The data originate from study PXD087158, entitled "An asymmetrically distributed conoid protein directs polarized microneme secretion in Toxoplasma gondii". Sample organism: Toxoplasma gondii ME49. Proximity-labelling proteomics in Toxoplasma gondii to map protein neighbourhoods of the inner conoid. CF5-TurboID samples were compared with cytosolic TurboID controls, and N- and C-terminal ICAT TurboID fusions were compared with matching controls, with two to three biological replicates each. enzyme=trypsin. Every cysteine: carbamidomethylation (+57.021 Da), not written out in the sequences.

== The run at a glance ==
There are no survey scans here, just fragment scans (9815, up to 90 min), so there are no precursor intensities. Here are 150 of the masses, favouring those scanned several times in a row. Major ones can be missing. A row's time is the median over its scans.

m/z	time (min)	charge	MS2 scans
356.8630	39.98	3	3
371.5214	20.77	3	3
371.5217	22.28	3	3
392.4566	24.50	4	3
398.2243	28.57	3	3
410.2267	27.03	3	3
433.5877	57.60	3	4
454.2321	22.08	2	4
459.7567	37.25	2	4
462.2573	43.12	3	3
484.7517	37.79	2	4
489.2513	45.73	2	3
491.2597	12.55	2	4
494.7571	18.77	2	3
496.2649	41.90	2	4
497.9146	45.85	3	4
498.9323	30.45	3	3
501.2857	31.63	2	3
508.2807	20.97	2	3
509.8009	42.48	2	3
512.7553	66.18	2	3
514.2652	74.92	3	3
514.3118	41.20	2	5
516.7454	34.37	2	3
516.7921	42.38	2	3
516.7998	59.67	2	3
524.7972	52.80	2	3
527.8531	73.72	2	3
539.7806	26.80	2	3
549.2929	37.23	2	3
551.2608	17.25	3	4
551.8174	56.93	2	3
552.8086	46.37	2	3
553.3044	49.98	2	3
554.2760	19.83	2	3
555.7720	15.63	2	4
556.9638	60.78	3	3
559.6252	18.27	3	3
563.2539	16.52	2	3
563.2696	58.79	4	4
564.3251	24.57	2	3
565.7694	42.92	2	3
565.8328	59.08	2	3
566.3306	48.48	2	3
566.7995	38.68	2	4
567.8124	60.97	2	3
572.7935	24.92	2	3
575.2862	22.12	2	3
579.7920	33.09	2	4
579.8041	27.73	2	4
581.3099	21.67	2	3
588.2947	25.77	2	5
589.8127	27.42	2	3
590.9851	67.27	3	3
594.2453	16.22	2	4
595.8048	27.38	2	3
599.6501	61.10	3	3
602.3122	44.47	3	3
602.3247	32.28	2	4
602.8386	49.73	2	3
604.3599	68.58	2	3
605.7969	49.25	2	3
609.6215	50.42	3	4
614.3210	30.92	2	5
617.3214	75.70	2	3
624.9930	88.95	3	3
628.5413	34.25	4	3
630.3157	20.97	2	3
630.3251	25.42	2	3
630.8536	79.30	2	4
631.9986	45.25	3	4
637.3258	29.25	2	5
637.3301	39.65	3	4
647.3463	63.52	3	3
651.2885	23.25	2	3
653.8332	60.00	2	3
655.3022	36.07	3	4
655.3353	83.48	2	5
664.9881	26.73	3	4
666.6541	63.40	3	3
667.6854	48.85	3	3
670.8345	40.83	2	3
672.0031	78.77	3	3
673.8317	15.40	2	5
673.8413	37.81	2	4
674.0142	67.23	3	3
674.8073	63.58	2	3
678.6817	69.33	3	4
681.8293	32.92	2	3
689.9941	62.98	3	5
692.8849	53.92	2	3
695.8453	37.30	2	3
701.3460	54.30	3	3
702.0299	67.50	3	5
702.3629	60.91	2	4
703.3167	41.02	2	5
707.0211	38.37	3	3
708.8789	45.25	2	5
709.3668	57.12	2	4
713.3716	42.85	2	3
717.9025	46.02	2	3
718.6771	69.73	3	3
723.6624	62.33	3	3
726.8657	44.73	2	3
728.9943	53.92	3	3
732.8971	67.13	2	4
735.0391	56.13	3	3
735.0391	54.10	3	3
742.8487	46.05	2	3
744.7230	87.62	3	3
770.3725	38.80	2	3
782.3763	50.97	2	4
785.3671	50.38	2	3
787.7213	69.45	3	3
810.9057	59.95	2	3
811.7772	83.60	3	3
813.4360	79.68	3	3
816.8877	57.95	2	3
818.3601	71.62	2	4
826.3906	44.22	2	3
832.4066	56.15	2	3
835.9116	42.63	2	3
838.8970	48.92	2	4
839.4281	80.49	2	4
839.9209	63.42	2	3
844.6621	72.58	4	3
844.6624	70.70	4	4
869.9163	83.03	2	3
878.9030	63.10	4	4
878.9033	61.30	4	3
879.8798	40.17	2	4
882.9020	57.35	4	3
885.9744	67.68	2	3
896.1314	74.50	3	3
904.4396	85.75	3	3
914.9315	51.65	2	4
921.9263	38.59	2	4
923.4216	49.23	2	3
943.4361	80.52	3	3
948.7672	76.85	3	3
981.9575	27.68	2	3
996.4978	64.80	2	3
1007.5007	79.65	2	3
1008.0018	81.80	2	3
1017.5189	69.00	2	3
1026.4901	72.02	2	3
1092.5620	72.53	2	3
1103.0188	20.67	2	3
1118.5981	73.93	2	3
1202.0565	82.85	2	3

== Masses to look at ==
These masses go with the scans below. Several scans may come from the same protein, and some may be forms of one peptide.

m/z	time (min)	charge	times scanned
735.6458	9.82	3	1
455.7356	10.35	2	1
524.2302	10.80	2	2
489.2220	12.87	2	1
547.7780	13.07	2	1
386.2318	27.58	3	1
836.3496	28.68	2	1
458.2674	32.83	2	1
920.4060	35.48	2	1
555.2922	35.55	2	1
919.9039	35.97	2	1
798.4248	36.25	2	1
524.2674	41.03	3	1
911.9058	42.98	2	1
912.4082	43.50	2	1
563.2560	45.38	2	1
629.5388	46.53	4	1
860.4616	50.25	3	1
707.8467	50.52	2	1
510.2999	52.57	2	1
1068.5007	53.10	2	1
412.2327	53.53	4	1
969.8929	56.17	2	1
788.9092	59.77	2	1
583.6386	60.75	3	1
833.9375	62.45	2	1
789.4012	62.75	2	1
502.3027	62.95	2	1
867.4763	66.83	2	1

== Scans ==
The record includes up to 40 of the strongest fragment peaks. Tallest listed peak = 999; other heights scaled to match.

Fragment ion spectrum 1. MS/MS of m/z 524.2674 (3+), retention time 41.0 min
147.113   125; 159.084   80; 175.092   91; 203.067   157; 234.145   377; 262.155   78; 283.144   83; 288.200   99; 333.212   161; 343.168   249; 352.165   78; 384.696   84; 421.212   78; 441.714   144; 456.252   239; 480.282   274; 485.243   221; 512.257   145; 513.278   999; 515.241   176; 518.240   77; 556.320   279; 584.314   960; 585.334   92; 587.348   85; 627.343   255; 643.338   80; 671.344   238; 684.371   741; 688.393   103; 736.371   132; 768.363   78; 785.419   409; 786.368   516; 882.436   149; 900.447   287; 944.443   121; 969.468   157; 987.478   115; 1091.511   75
Fragment annotation:
y1 +K: 147.113
y2 +S: 234.145
y3 +V: 333.212
y4 +F: 480.282
y6 +GF: 684.371
y7 +T: 785.419
y8 +D: 900.447
y9 +S: 987.478
b4: 456.252
b5 +G: 513.278
b6 +A: 584.314
b7 +S: 671.344
b8 +D: 786.368
b10 +TG: 944.443
b11 +F: 1091.511
y7-NH3++: 384.696
y8-H2O: 882.436
y9-H2O: 969.468
b8-H2O: 768.363
a6: 556.320
int(SD): 203.067
int(GFF): 352.165
Possible sequences:
#1 RADLGASDTGFFVSK, probability 0.99
Protein: Uncharacterized protein (TGME49_310170, A0A125YTK4)

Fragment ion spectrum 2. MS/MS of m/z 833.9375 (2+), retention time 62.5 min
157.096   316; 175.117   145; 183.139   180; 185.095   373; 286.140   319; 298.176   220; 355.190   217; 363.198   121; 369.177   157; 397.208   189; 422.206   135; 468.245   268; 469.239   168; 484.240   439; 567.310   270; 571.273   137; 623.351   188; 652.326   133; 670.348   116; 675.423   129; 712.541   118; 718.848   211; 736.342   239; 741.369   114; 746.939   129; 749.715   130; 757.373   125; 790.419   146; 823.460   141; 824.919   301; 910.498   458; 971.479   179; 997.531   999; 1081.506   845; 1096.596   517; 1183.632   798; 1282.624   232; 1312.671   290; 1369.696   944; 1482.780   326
Fragment annotation:
y1 +R: 175.117
y3 +TS: 363.198
y5 +FL: 623.351
y7 +SL: 823.460
y8 +S: 910.498
y9 +S: 997.531
y10 +V: 1096.596
y11 +S: 1183.632
y12 +E: 1312.671
y13 +G: 1369.696
y14 +L: 1482.780
y15++ +P: 790.419
b3 +SPL: 298.176
b5 +GE: 484.240
b6 +S: 571.273
b8 +VS: 757.373
b7-H2O: 652.326
a2: 157.096
int(PLGE): 397.208
Possible sequences:
#1 SPLGESVSSSLFLTSR, probability 0.99
Protein: Uncharacterized protein (TGME49_310170, A0A125YTK4)

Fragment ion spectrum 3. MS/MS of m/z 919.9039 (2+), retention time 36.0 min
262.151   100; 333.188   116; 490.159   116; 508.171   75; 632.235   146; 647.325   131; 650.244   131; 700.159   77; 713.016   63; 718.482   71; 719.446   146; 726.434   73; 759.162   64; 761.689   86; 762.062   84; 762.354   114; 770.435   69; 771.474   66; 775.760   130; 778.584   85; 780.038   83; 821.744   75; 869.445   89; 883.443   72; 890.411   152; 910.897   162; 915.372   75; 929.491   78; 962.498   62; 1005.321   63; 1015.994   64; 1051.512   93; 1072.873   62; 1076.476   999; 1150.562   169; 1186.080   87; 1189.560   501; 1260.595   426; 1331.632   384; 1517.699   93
Fragment annotation:
y2 +SR: 262.151
y3 +A: 333.188
y5 +WQ: 647.325
y6 +D: 762.354
y7 +Q: 890.411
y9 +GE: 1076.476
y10 +L: 1189.560
y11 +A: 1260.595
y12 +A: 1331.632
y14 +GE: 1517.699
b5: 508.171
b7 +AA: 650.244
b5-H2O: 490.159
b7-H2O: 632.235
parent-H2O++: 910.897
Possible sequences:
#1 SSM(ox)GEAALGEQDWQASR, probability 0.99
Protein: Uncharacterized protein (TGME49_310170, A0A125YTK4)

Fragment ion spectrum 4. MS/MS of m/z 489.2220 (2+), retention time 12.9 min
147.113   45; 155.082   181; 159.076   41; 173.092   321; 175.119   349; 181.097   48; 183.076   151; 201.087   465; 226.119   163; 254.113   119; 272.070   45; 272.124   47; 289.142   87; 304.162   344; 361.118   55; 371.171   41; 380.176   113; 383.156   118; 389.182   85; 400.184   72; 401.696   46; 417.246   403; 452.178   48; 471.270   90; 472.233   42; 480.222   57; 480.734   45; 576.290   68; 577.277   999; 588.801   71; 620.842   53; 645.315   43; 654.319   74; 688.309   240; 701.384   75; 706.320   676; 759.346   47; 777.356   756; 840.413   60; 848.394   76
Fragment annotation:
y1 +R: 175.119
y2 +E: 304.162
y3 +L: 417.246
y4 +C: 577.277
y4++: 289.142
y5 +E: 706.320
y6 +A: 777.356
y6++: 389.182
y7 +A: 848.394
b2 +EA: 201.087
b3 +A: 272.124
y5-H2O: 688.309
y6-H2O: 759.346
y6-H2O++: 380.176
b2-H2O: 183.076
b3-H2O: 254.113
b4-H2O: 383.156
a2: 173.092
parent-H2O++: 480.222
int(AEC): 361.118
Possible sequences:
#1 EAAECLER, probability 0.99
Protein: Uncharacterized protein (TGME49_310170, A0A125YTK4)

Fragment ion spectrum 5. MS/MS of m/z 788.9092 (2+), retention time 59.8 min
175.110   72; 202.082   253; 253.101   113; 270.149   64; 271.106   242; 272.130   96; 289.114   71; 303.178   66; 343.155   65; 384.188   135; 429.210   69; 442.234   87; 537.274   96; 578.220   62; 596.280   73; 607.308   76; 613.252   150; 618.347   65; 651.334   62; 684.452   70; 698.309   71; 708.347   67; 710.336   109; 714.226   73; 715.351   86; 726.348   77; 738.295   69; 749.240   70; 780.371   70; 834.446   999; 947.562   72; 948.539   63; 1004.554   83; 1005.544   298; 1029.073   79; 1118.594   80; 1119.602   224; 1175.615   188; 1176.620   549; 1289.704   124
Fragment annotation:
y3 +AGR: 303.178
y5 +SF: 537.274
y8 +PSL: 834.446
y10 +GL: 1004.554
y11 +N: 1118.594
y12 +G: 1175.615
b2 +NS: 202.082
b3 +S: 289.114
b3-H2O: 271.106
b4-H2O: 384.188
b7-NH3: 613.252
b8-NH3: 726.348
Possible sequences:
#1 NSSLGNGLPSLSFAGR, probability 0.99
Protein: Uncharacterized protein (TGME49_310170, A0A125YTK4)

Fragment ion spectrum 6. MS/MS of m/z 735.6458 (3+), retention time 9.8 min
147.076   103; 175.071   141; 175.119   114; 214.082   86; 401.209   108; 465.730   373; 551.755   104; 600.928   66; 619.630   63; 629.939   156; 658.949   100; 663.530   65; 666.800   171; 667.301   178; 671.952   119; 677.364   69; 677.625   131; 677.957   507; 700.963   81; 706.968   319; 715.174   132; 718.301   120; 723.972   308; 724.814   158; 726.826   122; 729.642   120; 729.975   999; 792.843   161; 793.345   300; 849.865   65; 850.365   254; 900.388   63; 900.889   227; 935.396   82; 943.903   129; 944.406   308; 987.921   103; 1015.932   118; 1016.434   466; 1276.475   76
Fragment annotation:
y1 +R: 175.119
y6++: 401.209
y7++ +E: 465.730
y9++ +GD: 551.755
y11++ +TE: 666.800
y13++ +HD: 792.843
y14++ +N: 849.865
y15++ +T: 900.388
y16++ +S: 943.903
y18++ +GS: 1015.932
y18+++: 677.625
b2 +SS: 175.071
y16-NH3++: 935.396
b3-H2O: 214.082
a2: 147.076
parent-H2O+++: 729.642
parent-NH3+++: 729.975
y11++ isotope: 667.301
y13++ isotope: 793.345
Possible sequences:
#1 SSGSSTNHDTEGDEGEFHRR, probability 0.99
Protein: Uncharacterized protein (TGME49_310170, A0A125YTK4)

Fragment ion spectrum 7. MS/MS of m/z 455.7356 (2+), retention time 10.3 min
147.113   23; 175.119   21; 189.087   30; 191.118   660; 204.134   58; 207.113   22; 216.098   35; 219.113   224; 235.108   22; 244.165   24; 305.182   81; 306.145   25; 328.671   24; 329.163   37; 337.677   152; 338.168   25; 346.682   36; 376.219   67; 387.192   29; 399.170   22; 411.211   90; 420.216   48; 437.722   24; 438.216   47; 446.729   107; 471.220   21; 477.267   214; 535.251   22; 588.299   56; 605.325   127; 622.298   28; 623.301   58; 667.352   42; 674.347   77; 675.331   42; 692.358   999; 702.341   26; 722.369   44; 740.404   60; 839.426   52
Fragment annotation:
y1 +K: 147.113
y2 +G: 204.134
y3 +T: 305.182
y4 +A: 376.219
y5 +T: 477.267
y6 +Q: 605.325
y7 +S: 692.358
y7++: 346.682
y8 +F: 839.426
y8++: 420.216
b2 +AF: 219.113
b3 +S: 306.145
b5 +QT: 535.251
y6-NH3: 588.299
y7-H2O: 674.347
y7-NH3: 675.331
y7-H2O++: 337.677
y7-NH3++: 338.168
y8-H2O++: 411.211
a2: 191.118
parent-H2O++: 446.729
int(FS-CO): 207.113
int(SQ): 216.098
int(FS): 235.108
Possible sequences:
#1 AFSQTATGK, probability 0.99
Protein: Uncharacterized protein (TGME49_310170, A0A125YTK4)

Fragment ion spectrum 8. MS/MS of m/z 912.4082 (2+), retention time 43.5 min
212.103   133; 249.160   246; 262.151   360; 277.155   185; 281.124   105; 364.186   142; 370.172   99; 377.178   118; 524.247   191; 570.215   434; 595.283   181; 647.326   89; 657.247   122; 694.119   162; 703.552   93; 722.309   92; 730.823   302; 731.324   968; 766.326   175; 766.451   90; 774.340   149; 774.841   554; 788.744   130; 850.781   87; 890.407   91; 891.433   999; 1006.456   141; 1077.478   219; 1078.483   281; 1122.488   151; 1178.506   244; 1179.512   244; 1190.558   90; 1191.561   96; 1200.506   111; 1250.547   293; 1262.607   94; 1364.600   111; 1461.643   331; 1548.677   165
Fragment annotation:
y2 +SR: 262.151
y3 +D: 377.178
y4 +F: 524.247
y5 +A: 595.283
y8 +PQA: 891.433
y9 +D: 1006.456
y11 +GD: 1178.506
y14++ +PNA: 730.823
y15++ +S: 774.340
b2 +YL: 277.155
b3 +S: 364.186
y14-NH3++: 722.309
a2: 249.160
int(SPNA): 370.172
int(PNAGDD): 570.215
y11 isotope: 1179.512
Possible sequences:
#1 YLSPNAGDDPQAAFDSR, probability 0.90

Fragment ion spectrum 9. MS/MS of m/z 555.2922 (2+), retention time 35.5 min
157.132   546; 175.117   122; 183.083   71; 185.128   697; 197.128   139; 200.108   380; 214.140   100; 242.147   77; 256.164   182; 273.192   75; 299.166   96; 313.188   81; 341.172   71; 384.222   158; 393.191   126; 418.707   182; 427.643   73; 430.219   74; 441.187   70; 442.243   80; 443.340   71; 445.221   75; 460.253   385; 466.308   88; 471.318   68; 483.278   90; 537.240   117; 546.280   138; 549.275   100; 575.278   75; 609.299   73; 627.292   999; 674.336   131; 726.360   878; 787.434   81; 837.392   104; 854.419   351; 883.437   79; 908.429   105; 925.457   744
Fragment annotation:
y1 +R: 175.117
y3 +SM: 393.191
y5 +AY: 627.292
y6 +V: 726.360
y7 +Q: 854.419
y8 +A: 925.457
b2 +AL: 185.128
b3 +A: 256.164
b4 +Q: 384.222
y7-NH3: 837.392
y7-H2O++: 418.707
y8-NH3: 908.429
a2: 157.132
parent-H2O++: 546.280
int(LAQ): 313.188
Possible sequences:
#1 ALAQVAYSMR, probability 0.99
Protein: Uncharacterized protein (TGME49_310170, A0A125YTK4)

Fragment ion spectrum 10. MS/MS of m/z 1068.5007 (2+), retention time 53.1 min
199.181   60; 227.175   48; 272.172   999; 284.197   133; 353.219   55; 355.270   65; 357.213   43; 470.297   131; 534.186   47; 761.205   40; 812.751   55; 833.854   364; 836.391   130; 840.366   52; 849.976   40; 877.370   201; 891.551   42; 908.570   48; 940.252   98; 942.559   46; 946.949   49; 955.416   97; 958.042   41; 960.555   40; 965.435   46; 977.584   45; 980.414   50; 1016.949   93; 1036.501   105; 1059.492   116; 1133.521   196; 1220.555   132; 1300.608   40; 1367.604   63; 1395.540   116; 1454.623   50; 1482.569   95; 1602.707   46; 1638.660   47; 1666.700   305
Fragment annotation:
y2 +PR: 272.172
y8: 836.391
y9 +E: 965.435
y11 +PA: 1133.521
y12 +S: 1220.555
y14 +SM(ox): 1454.623
y16 +PD: 1666.700
y16++: 833.854
y17++ +S: 877.370
y19++ +GV: 955.416
b2 +LL: 227.175
b3 +G: 284.197
b5 +VS: 470.297
b13: 1300.608
y16-CH4SO: 1602.707
a2: 199.181
parent-CH4SO++: 1036.501
parent-H2O++: 1059.492
int(LGVS): 357.213
int(PDSM(ox)S): 534.186
Possible sequences:
#1 LLGVSPDSM(ox)SPAEGSSAFDPR, probability 0.99
Protein: Uncharacterized protein (TGME49_310170, A0A125YTK4)

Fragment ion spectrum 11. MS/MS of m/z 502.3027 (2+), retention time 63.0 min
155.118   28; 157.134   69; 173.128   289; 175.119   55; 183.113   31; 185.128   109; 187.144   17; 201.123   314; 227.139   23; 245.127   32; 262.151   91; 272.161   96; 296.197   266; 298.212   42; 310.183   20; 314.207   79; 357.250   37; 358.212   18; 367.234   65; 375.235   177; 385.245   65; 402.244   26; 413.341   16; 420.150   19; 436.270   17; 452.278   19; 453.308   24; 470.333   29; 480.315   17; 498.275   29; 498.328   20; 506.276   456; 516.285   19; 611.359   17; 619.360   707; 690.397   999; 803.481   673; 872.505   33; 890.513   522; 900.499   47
Fragment annotation:
y1 +R: 175.119
y2 +S: 262.151
y3 +L: 375.235
y4 +M: 506.276
y5 +L: 619.360
y5++: 310.183
y6 +A: 690.397
y7 +L: 803.481
y7++: 402.244
y8 +S: 890.513
b2 +LS: 201.123
b3 +L: 314.207
b4 +A: 385.245
b5 +L: 498.328
y2-NH3: 245.127
y3-NH3: 358.212
y8-H2O: 872.505
b2-H2O: 183.113
b3-H2O: 296.197
b4-H2O: 367.234
b5-H2O: 480.315
b6-H2O: 611.359
a2: 173.128
a4: 357.250
a5: 470.333
int(LA-CO): 157.134
int(LA): 185.128
int(SLA): 272.161
int(LAL): 298.212
Possible sequences:
#1 LSLALMLSR, probability 0.99
Protein: Uncharacterized protein (TGME49_310170, A0A125YTK4)

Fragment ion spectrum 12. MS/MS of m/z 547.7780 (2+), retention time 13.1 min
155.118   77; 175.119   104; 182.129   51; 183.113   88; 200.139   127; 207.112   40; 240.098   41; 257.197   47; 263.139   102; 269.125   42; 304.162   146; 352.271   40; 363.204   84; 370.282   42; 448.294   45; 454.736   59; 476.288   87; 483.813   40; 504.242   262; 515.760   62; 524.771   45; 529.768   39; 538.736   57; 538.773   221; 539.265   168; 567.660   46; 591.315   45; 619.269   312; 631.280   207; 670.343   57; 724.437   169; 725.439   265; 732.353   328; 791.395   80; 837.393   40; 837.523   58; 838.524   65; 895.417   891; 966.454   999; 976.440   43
Fragment annotation:
y1 +R: 175.119
y2 +E: 304.162
y4 +AE: 504.242
y5 +D: 619.269
y6 +L: 732.353
y7 +Y: 895.417
y8 +A: 966.454
b2 +KA: 200.139
b3 +Y: 363.204
b4 +L: 476.288
b5 +D: 591.315
b7 +AE: 791.395
b2-H2O: 182.129
b2-NH3: 183.113
a4: 448.294
parent-H2O++: 538.773
parent-NH3++: 539.265
Possible sequences:
#1 KAYLDAEER, probability 0.99
Protein: Uncharacterized protein (TGME49_310170, A0A125YTK4)

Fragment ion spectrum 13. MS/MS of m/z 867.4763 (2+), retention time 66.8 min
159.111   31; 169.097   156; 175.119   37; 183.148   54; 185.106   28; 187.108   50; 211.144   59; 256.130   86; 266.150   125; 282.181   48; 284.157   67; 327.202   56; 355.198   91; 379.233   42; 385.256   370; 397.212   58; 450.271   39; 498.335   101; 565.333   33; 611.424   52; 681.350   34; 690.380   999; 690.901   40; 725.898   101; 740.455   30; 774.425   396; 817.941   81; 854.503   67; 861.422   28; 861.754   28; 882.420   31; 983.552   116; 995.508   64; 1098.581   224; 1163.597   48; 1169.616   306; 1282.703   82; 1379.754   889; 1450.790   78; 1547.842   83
Fragment annotation:
y1 +R: 175.119
y3 +PL: 385.256
y4 +L: 498.335
y5 +L: 611.424
y7 +NE: 854.503
y8 +E: 983.552
y9 +D: 1098.581
y10 +A: 1169.616
y11 +L: 1282.703
y12 +P: 1379.754
y12++: 690.380
y13 +A: 1450.790
y13++: 725.898
y14 +P: 1547.842
y14++: 774.425
y15++ +S: 817.941
b2 +VS: 187.108
b4 +PA: 355.198
b6 +PL: 565.333
b2-H2O: 169.097
b3-H2O: 266.150
a2: 159.111
a4: 327.202
int(PL-CO): 183.148
int(PL): 211.144
int(SPA): 256.130
int(APL): 282.181
int(PAPL): 379.233
int(PAPLA): 450.271
Possible sequences:
#1 VSPAPLADENELLPLR, probability 0.99
Protein: Uncharacterized protein (TGME49_310170, A0A125YTK4)

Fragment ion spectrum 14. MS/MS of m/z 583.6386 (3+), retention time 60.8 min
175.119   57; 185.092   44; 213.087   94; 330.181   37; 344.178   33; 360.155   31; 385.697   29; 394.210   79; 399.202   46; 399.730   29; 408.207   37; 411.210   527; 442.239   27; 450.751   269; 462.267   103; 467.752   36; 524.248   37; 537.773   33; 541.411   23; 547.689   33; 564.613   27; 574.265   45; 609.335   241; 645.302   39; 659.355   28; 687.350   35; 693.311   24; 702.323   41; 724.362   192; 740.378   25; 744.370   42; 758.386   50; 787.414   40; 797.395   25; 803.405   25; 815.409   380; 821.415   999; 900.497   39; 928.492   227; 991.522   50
Fragment annotation:
y1 +R: 175.119
y4 +SSL: 462.267
y5 +F: 609.335
y6 +D: 724.362
y7 +P: 821.415
y7++: 411.210
y8++ +L: 467.752
y9 +G: 991.522
b5: 574.265
b6 +L: 687.350
b6++: 344.178
b7 +A: 758.386
b8 +G: 815.409
b8++: 408.207
b9 +L: 928.492
y7-H2O: 803.405
b7-H2O: 740.378
b8-H2O: 797.395
b8-H2O++: 399.202
a6: 659.355
a8: 787.414
a9: 900.497
int(PD-CO): 185.092
int(PD): 213.087
int(PDF): 360.155
Possible sequences:
#1 LGKCDLAGLPDFSSLR, probability 0.99
Protein: Uncharacterized protein (TGME49_310170, A0A125YTK4)

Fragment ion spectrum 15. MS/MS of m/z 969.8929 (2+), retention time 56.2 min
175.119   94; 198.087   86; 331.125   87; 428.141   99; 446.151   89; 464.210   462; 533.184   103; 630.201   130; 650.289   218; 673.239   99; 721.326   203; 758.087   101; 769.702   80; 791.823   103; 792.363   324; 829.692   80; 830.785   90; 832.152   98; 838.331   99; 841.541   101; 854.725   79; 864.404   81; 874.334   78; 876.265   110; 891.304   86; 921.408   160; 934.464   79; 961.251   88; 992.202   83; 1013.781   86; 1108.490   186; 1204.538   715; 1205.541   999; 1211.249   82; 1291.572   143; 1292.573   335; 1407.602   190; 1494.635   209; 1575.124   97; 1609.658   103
Fragment annotation:
y1 +R: 175.119
y4 +SSD: 464.210
y5 +W: 650.289
y6 +A: 721.326
y7 +A: 792.363
y8 +E: 921.408
y10 +PW: 1204.538
y11 +S: 1291.572
b4: 331.125
b5 +D: 446.151
b6 +S: 533.184
b3-H2O: 198.087
b5-H2O: 428.141
b7-H2O: 630.201
y10 isotope: 1205.541
Possible sequences:
#1 GSADDSDSPWEAAWSSDR, probability 0.99
Protein: Uncharacterized protein (TGME49_310170, A0A125YTK4)

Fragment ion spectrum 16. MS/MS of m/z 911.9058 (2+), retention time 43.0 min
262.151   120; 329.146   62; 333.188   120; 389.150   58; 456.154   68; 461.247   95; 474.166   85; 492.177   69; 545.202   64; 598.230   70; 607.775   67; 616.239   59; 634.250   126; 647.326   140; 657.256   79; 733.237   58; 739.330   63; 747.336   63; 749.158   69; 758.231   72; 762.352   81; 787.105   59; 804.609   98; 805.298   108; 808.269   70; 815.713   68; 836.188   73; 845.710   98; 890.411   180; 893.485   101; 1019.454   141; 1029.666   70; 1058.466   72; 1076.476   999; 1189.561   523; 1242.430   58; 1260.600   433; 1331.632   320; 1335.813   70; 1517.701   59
Relative to scan 3, this peptide measures about 16.00 Da lighter. The peaks in common include that scan's y5, y6, y7, y9, y10, y11, y12 and y14. Moved by the same mass: scan 3's b5 to 492.177, b7 to 634.250.
Fragment annotation:
y2 +SR: 262.151
y3 +A: 333.188
y4 +Q: 461.247
y5 +W: 647.326
y6 +D: 762.352
y7 +Q: 890.411
y8 +E: 1019.454
y9 +G: 1076.476
y10 +L: 1189.561
y11 +A: 1260.600
y12 +A: 1331.632
y14 +GE: 1517.701
b5: 492.177
b7 +AA: 634.250
b8 +L: 747.336
y9-H2O: 1058.466
b5-H2O: 474.166
b6-H2O: 545.202
b7-H2O: 616.239
int(GEAA): 329.146
int(MGEA): 389.150
Possible sequences:
#1 SSMGEAALGEQDWQASR, probability 0.99
Protein: Uncharacterized protein (TGME49_310170, A0A125YTK4)

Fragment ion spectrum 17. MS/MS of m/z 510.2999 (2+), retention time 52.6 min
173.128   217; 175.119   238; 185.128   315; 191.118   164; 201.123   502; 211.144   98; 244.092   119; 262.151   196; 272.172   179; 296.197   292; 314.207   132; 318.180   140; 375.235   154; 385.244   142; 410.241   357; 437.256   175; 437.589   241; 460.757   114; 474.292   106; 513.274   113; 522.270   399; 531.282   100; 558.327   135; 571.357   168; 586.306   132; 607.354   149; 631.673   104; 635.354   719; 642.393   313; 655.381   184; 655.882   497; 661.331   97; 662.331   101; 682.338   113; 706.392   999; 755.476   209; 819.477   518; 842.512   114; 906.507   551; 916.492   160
Relative to scan 11, this peptide measures about 15.99 Da heavier. Shared peaks include that scan's b2, b3, b4, y1, y2 and y3. Moved by the same mass, divided by the ion's charge: that scan's y4 to 522.270, y5 to 635.354, y5++ to 318.180, y6 to 706.392, y7 to 819.477.
Fragment annotation:
y1 +R: 175.119
y2 +S: 262.151
y3 +L: 375.235
y4 +M(ox): 522.270
y5 +L: 635.354
y5++: 318.180
y6 +A: 706.392
y7 +L: 819.477
y7++: 410.241
y8 +S: 906.507
b2 +LS: 201.123
b3 +L: 314.207
b4 +A: 385.244
y5-CH4SO: 571.357
y6-CH4SO: 642.393
y7-CH4SO: 755.476
y8-CH4SO: 842.512
b3-H2O: 296.197
a2: 173.128
int(LA): 185.128
Possible sequences:
#1 LSLALM(ox)LSR, probability 0.99
Protein: Uncharacterized protein (TGME49_310170, A0A125YTK4)

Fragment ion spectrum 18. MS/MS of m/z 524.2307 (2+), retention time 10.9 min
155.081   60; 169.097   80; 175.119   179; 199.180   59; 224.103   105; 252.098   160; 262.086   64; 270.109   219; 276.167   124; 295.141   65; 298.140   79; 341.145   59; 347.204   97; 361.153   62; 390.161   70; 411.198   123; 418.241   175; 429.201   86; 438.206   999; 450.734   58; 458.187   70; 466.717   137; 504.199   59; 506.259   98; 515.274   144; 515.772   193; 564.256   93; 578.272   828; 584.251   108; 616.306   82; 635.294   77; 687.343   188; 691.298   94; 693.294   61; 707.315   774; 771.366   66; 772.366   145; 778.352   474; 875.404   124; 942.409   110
Fragment annotation:
y1 +R: 175.119
y2 +T: 276.167
y3 +A: 347.204
y4 +A: 418.241
y5 +C: 578.272
y6 +E: 707.315
y7 +A: 778.352
y8 +P: 875.404
y8++: 438.206
y9++ +G: 466.717
b3 +DGP: 270.109
b4 +A: 341.145
y8-H2O++: 429.201
b3-H2O: 252.098
int(GP): 155.081
int(PA): 169.097
int(PAE): 298.140
Possible sequences:
#1 DGPAECAATR, probability 0.99
Protein: Uncharacterized protein (TGME49_310170, A0A125YTK4)

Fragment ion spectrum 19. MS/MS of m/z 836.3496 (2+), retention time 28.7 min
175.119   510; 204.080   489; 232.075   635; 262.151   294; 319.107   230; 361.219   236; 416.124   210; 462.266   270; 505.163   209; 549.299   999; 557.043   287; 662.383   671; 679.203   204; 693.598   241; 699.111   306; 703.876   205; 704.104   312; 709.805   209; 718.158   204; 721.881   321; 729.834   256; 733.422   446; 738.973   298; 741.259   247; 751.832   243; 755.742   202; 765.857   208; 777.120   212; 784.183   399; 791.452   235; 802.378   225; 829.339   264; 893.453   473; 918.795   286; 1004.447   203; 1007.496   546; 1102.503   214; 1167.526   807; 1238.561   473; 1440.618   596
Fragment annotation:
y1 +R: 175.119
y2 +S: 262.151
y3 +V: 361.219
y4 +T: 462.266
y5 +S: 549.299
y6 +L: 662.383
y7 +A: 733.422
y8 +C: 893.453
y9 +N: 1007.496
y10 +C: 1167.526
y11 +A: 1238.561
y13 +SD: 1440.618
b2 +CA: 232.075
b3 +S: 319.107
b4-H2O: 416.124
a2: 204.080
Possible sequences:
#1 CASDACNCALSTVSR, probability 0.99
Protein: Uncharacterized protein (TGME49_310170, A0A125YTK4)

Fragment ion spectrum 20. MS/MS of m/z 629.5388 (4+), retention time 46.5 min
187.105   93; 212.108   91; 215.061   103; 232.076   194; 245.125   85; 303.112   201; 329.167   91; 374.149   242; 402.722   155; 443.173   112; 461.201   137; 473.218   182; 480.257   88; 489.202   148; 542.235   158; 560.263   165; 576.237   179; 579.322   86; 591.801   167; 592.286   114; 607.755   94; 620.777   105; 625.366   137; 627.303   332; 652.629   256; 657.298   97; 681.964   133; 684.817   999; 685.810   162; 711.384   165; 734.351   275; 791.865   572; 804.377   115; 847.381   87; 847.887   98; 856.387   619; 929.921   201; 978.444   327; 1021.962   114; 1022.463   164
Fragment annotation:
y10++: 627.303
y11++ +D: 684.817
y12++ +V: 734.351
y13++ +D: 791.865
y14++ +E: 856.387
y15++ +F: 929.921
y16++ +P: 978.444
y16+++: 652.629
y17++ +S: 1021.962
b2 +AC: 232.076
b3 +A: 303.112
b4 +A: 374.149
b5 +V: 473.218
b7 +SP: 657.298
b8 +F: 804.377
y14-H2O++: 847.381
b6-H2O: 542.235
int(SPFE): 461.201
int(PFED): 489.202
y14-H2O++ isotope: 847.887
y17++ isotope: 1022.463
Possible sequences:
#1 ACAAVSPFEDVDASLCHPCRPR, probability 0.99
Protein: Uncharacterized protein (TGME49_310170, A0A125YTK4)

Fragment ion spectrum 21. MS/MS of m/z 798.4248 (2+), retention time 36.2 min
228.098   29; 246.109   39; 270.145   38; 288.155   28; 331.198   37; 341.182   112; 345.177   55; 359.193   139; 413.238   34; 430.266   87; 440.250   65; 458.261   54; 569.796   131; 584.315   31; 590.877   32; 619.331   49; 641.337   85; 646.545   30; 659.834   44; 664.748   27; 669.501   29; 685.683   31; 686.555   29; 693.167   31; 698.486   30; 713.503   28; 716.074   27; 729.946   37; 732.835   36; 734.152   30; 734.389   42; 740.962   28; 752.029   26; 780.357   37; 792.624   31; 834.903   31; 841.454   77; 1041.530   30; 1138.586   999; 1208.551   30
Fragment annotation:
y5: 584.315
y6 +G: 641.337
y8 +SL: 841.454
y10 +AE: 1041.530
y11 +P: 1138.586
y11++: 569.796
y12++ +V: 619.331
b3 +LSS: 288.155
b4 +A: 359.193
b5 +V: 458.261
b3-H2O: 270.145
b4-H2O: 341.182
b5-H2O: 440.250
a4: 331.198
a5: 430.266
int(SSA-H2O): 228.098
int(SSA): 246.109
int(SSAV): 345.177
Possible sequences:
#1 LSSAVPAESLGPSPQR, probability 0.90
Protein: Uncharacterized protein (TGME49_310170, A0A125YTK4)

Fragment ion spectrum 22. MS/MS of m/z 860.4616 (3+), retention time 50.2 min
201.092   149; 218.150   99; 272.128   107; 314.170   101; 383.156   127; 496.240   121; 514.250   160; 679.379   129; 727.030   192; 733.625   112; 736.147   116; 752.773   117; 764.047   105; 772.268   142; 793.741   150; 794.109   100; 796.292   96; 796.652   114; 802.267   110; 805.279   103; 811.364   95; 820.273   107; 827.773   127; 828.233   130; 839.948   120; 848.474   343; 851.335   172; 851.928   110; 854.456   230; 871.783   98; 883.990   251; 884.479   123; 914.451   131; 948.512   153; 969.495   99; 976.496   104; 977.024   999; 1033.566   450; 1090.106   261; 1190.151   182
Fragment annotation:
y2 +AK: 218.150
y16++: 848.474
y17++ +A: 883.990
y18++ +E: 948.512
y19++ +G: 977.024
y20++ +L: 1033.566
y21++ +L: 1090.106
y23++ +AE: 1190.151
b3 +EAA: 272.128
b5 +EL: 514.250
b4-H2O: 383.156
b5-H2O: 496.240
parent-H2O+++: 854.456
int(AEL): 314.170
Possible sequences:
#1 EAAELLGEAPLKDASGLSQRPVEAK, probability 0.90
Protein: Uncharacterized protein (TGME49_310170, A0A125YTK4)

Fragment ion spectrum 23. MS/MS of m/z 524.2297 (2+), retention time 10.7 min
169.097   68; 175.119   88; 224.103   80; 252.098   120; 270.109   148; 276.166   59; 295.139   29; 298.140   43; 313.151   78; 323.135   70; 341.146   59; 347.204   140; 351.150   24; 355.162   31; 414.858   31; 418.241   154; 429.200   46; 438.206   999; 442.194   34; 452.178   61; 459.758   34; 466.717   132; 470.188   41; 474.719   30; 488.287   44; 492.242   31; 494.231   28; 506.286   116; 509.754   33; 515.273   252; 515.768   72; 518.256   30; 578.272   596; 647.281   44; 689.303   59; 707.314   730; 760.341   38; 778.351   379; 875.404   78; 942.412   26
The same precursor as scan 18 and at about the same time. Shared peaks include that scan's y3, y4, y5, y6, y7, y8, y8++ and y9++.
Fragment annotation:
y1 +R: 175.119
y2 +T: 276.166
y3 +A: 347.204
y4 +A: 418.241
y5 +C: 578.272
y6 +E: 707.314
y7 +A: 778.351
y8 +P: 875.404
y8++: 438.206
y9++ +G: 466.717
b3 +DGP: 270.109
b4 +A: 341.146
b5 +E: 470.188
y6-H2O: 689.303
y7-H2O: 760.341
y8-H2O++: 429.200
b3-H2O: 252.098
b4-H2O: 323.135
b5-H2O: 452.178
a4: 313.151
a5: 442.194
int(PA): 169.097
int(PAE): 298.140
int(GPAE): 355.162
Possible sequences:
#1 DGPAECAATR, probability 0.99
Protein: Uncharacterized protein (TGME49_310170, A0A125YTK4)

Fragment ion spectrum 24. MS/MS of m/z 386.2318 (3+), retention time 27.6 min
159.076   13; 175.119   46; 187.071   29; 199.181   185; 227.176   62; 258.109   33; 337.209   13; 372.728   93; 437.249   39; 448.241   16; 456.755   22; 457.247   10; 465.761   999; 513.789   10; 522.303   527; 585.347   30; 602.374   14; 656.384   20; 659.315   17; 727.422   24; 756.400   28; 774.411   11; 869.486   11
Fragment annotation:
y1 +R: 175.119
y5: 602.374
y6++ +A: 337.209
y7++ +A: 372.728
y8++ +E: 437.249
y9++ +G: 465.761
y10++ +L: 522.303
b2 +IL: 227.176
y5-NH3: 585.347
y6-NH3: 656.384
y7-NH3: 727.422
y9-H2O++: 456.755
y9-NH3++: 457.247
y10-NH3++: 513.789
a2: 199.181
int(AS): 159.076
int(GE): 187.071
int(GEA): 258.109
Possible sequences:
#1 ILGEAASALRR, probability 0.99
Protein: Uncharacterized protein (TGME49_310170, A0A125YTK4)

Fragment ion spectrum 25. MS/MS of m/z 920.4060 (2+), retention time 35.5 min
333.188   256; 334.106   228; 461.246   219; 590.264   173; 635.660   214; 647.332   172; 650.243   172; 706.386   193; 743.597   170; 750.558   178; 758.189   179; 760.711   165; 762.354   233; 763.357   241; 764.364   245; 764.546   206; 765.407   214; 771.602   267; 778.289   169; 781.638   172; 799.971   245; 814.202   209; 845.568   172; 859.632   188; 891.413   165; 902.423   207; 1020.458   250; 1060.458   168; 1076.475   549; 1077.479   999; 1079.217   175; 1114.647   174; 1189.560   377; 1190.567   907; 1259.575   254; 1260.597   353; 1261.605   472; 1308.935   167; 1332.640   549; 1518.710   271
Fragment annotation:
y3 +ASR: 333.188
y4 +Q: 461.246
y5 +W: 647.332
y6 +D: 762.354
y9 +GEQ: 1076.475
y10 +L: 1189.560
y11 +A: 1260.597
b7: 650.243
int(M(ox)GE): 334.106
y6 isotope: 763.357
y9 isotope: 1077.479
y10 isotope: 1190.567
y11 isotope: 1261.605
Possible sequences:
#1 SSM(ox)GEAALGEQDWQASR isolated at M+1, probability 0.90
Protein: Uncharacterized protein (TGME49_310170, A0A125YTK4)

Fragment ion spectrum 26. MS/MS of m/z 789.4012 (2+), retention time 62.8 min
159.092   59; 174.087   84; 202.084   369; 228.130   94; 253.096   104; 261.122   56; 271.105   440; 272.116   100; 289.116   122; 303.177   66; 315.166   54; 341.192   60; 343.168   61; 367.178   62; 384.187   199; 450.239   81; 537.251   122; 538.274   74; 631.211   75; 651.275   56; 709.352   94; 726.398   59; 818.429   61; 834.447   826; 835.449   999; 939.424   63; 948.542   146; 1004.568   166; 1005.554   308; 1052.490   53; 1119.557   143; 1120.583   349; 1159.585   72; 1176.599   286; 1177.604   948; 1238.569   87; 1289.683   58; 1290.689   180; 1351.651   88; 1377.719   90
Relative to scan 5, the neutral mass is about 0.98 Da heavier. Recurring here: scan 5's b2, b3, y3, y8 and y10. Shifted by that mass: scan 5's y11 to 1119.557, y12 to 1176.599.
Fragment annotation:
y3 +AGR: 303.177
y4 +F: 450.239
y8: 834.447
y10 +GL: 1004.568
y11 +N(deam): 1119.557
y12 +G: 1176.599
y13 +L: 1289.683
b2 +NS: 202.084
b3 +S: 289.116
y12-NH3: 1159.585
b3-H2O: 271.105
b4-H2O: 384.187
a2: 174.087
a3: 261.122
Possible sequences:
#1 NSSLGN(deam)GLPSLSFAGR, probability 0.95
Protein: Uncharacterized protein (TGME49_310170, A0A125YTK4)

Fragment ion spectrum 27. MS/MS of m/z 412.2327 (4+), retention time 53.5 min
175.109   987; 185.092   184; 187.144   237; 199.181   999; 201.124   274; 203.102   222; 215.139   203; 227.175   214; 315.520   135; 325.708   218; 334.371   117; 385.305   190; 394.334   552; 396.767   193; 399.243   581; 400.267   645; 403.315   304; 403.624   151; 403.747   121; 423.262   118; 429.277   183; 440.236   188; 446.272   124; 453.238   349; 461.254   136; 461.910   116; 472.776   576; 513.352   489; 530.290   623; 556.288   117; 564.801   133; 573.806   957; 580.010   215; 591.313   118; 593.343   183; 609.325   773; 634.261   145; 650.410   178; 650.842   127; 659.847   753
Fragment annotation:
y3 +PKR: 400.267
y4 +L: 513.352
y5 +H: 650.410
y5++: 325.708
y6++ +F: 399.243
y7++ +F: 472.776
y7+++: 315.520
y8++ +D: 530.290
y9++ +S: 573.806
y10++ +A: 609.325
y11++ +T: 659.847
y11+++: 440.236
b2 +LL: 227.175
y9-H2O++: 564.801
y11-H2O++: 650.842
a2: 199.181
int(TT-CO): 175.109
int(TT-H2O): 185.092
int(LT-CO): 187.144
int(TT): 203.102
int(LT): 215.139
Possible sequences:
#1 LLTTASDFFHLPKR, probability 0.99
Protein: Uncharacterized protein (TGME49_310170, A0A125YTK4)

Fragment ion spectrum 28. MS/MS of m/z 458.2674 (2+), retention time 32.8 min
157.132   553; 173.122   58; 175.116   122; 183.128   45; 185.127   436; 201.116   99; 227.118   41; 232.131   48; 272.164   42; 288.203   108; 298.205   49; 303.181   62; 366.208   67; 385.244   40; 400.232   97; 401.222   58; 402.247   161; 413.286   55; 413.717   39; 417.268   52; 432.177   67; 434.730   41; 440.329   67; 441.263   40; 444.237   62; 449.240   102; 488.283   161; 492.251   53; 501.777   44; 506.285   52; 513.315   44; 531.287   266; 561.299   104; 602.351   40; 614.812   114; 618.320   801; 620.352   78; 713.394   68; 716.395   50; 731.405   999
Fragment annotation:
y1 +R: 175.116
y3 +AG: 303.181
y4 +V: 402.247
y5 +E: 531.287
y6 +S: 618.320
y7 +L: 731.405
y7++: 366.208
b2 +AL: 185.127
b4 +LS: 385.244
y7-H2O: 713.394
a2: 157.132
Possible sequences:
#1 ALLSEVAGR, probability 0.99
Protein: Uncharacterized protein (TGME49_310170, A0A125YTK4)

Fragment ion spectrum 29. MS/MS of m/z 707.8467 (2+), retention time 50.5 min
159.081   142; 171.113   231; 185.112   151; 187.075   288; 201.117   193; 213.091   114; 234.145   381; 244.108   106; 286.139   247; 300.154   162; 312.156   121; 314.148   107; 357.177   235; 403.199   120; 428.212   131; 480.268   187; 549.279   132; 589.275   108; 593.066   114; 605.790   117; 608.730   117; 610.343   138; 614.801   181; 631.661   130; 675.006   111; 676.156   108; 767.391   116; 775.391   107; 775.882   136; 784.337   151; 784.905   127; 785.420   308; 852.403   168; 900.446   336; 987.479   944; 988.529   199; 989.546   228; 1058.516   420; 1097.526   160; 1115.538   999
Against scan 1, the neutral mass is about 156.10 Da lighter. The peaks in common include scan 1's y2, y7, y8 and y9. Shifted by that mass: that scan's b4 to 300.154 (b3 here), b5 to 357.177 (b4 here), b6 to 428.212 (b5 here).
Fragment annotation:
y2 +SK: 234.145
y7: 785.420
y8 +D: 900.446
y9 +S: 987.479
y10 +A: 1058.516
y11 +G: 1115.538
b3 +ADL: 300.154
b4 +G: 357.177
b5 +A: 428.212
y11-H2O: 1097.526
int(LG): 171.113
int(DLG): 286.139
Possible sequences:
#1 ADLGASDTGFFVSK, probability 0.99
Protein: Uncharacterized protein (TGME49_310170, A0A125YTK4)

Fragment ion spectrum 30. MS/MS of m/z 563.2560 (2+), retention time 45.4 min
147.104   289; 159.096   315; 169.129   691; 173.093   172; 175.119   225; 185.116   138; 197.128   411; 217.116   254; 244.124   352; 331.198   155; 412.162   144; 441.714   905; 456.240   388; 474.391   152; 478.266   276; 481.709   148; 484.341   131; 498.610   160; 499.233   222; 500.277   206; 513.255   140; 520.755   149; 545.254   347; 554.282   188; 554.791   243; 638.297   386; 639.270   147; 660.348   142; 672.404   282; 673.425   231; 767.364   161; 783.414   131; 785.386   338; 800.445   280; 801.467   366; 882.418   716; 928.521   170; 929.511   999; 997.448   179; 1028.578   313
Fragment annotation:
y3 +SPK: 331.198
y4 +F: 478.266
y5 +C: 638.297
y7 +PF: 882.418
y7++: 441.714
y8 +D: 997.448
Possible sequences:
#1 GADPFCFSPK, probability 0.99
Protein: Uncharacterized protein (TGME49_310170, A0A125YTK4)

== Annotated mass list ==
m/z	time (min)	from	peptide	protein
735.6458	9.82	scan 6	SSGSSTNHDTEGDEGEFHRR	Uncharacterized protein (A0A125YTK4)
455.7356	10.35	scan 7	AFSQTATGK	Uncharacterized protein (A0A125YTK4)
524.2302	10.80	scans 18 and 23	DGPAECAATR	Uncharacterized protein (A0A125YTK4)
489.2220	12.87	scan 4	EAAECLER	Uncharacterized protein (A0A125YTK4)
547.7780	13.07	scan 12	KAYLDAEER	Uncharacterized protein (A0A125YTK4)
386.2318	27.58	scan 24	ILGEAASALRR	Uncharacterized protein (A0A125YTK4)
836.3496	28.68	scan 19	CASDACNCALSTVSR	Uncharacterized protein (A0A125YTK4)
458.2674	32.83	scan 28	ALLSEVAGR	Uncharacterized protein (A0A125YTK4)
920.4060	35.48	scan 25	SSM(ox)GEAALGEQDWQASR isolated at M+1	Uncharacterized protein (A0A125YTK4)
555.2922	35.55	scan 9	ALAQVAYSMR	Uncharacterized protein (A0A125YTK4)
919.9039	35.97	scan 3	SSM(ox)GEAALGEQDWQASR	Uncharacterized protein (A0A125YTK4)
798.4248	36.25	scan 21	LSSAVPAESLGPSPQR	Uncharacterized protein (A0A125YTK4)
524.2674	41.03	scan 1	RADLGASDTGFFVSK	Uncharacterized protein (A0A125YTK4)
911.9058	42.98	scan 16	SSMGEAALGEQDWQASR	Uncharacterized protein (A0A125YTK4)
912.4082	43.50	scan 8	YLSPNAGDDPQAAFDSR	-
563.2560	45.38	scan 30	GADPFCFSPK	Uncharacterized protein (A0A125YTK4)
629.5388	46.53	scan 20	ACAAVSPFEDVDASLCHPCRPR	Uncharacterized protein (A0A125YTK4)
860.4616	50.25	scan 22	EAAELLGEAPLKDASGLSQRPVEAK	Uncharacterized protein (A0A125YTK4)
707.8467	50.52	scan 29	ADLGASDTGFFVSK	Uncharacterized protein (A0A125YTK4)
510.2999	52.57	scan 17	LSLALM(ox)LSR	Uncharacterized protein (A0A125YTK4)
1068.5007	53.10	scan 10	LLGVSPDSM(ox)SPAEGSSAFDPR	Uncharacterized protein (A0A125YTK4)
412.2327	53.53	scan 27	LLTTASDFFHLPKR	Uncharacterized protein (A0A125YTK4)
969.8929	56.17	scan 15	GSADDSDSPWEAAWSSDR	Uncharacterized protein (A0A125YTK4)
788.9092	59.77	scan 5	NSSLGNGLPSLSFAGR	Uncharacterized protein (A0A125YTK4)
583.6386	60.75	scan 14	LGKCDLAGLPDFSSLR	Uncharacterized protein (A0A125YTK4)
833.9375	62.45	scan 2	SPLGESVSSSLFLTSR	Uncharacterized protein (A0A125YTK4)
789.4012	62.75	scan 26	NSSLGN(deam)GLPSLSFAGR	Uncharacterized protein (A0A125YTK4)
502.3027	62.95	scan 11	LSLALMLSR	Uncharacterized protein (A0A125YTK4)
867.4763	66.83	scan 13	VSPAPLADENELLPLR	Uncharacterized protein (A0A125YTK4)

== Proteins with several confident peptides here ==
- Scans 1, 2, 3, 4, 5, 6, 7, 9, 10, 11, 12, 13, 14, 15, 16, 17, 18, 19, 20, 21, 22, 23, 24, 25, 26, 27, 28, 29 and 30: 24 peptides of Uncharacterized protein (TGME49_310170, A0A125YTK4). These scans cover residues 69-78, 84-99, 114-150, 161-174, 204-236, 303-313, 334-358, 387-426, 438-446, 490-506, 514-522, 526-534, 597-612, 634-649, 673-687, 691-720 and 829-853 of its 979 residues.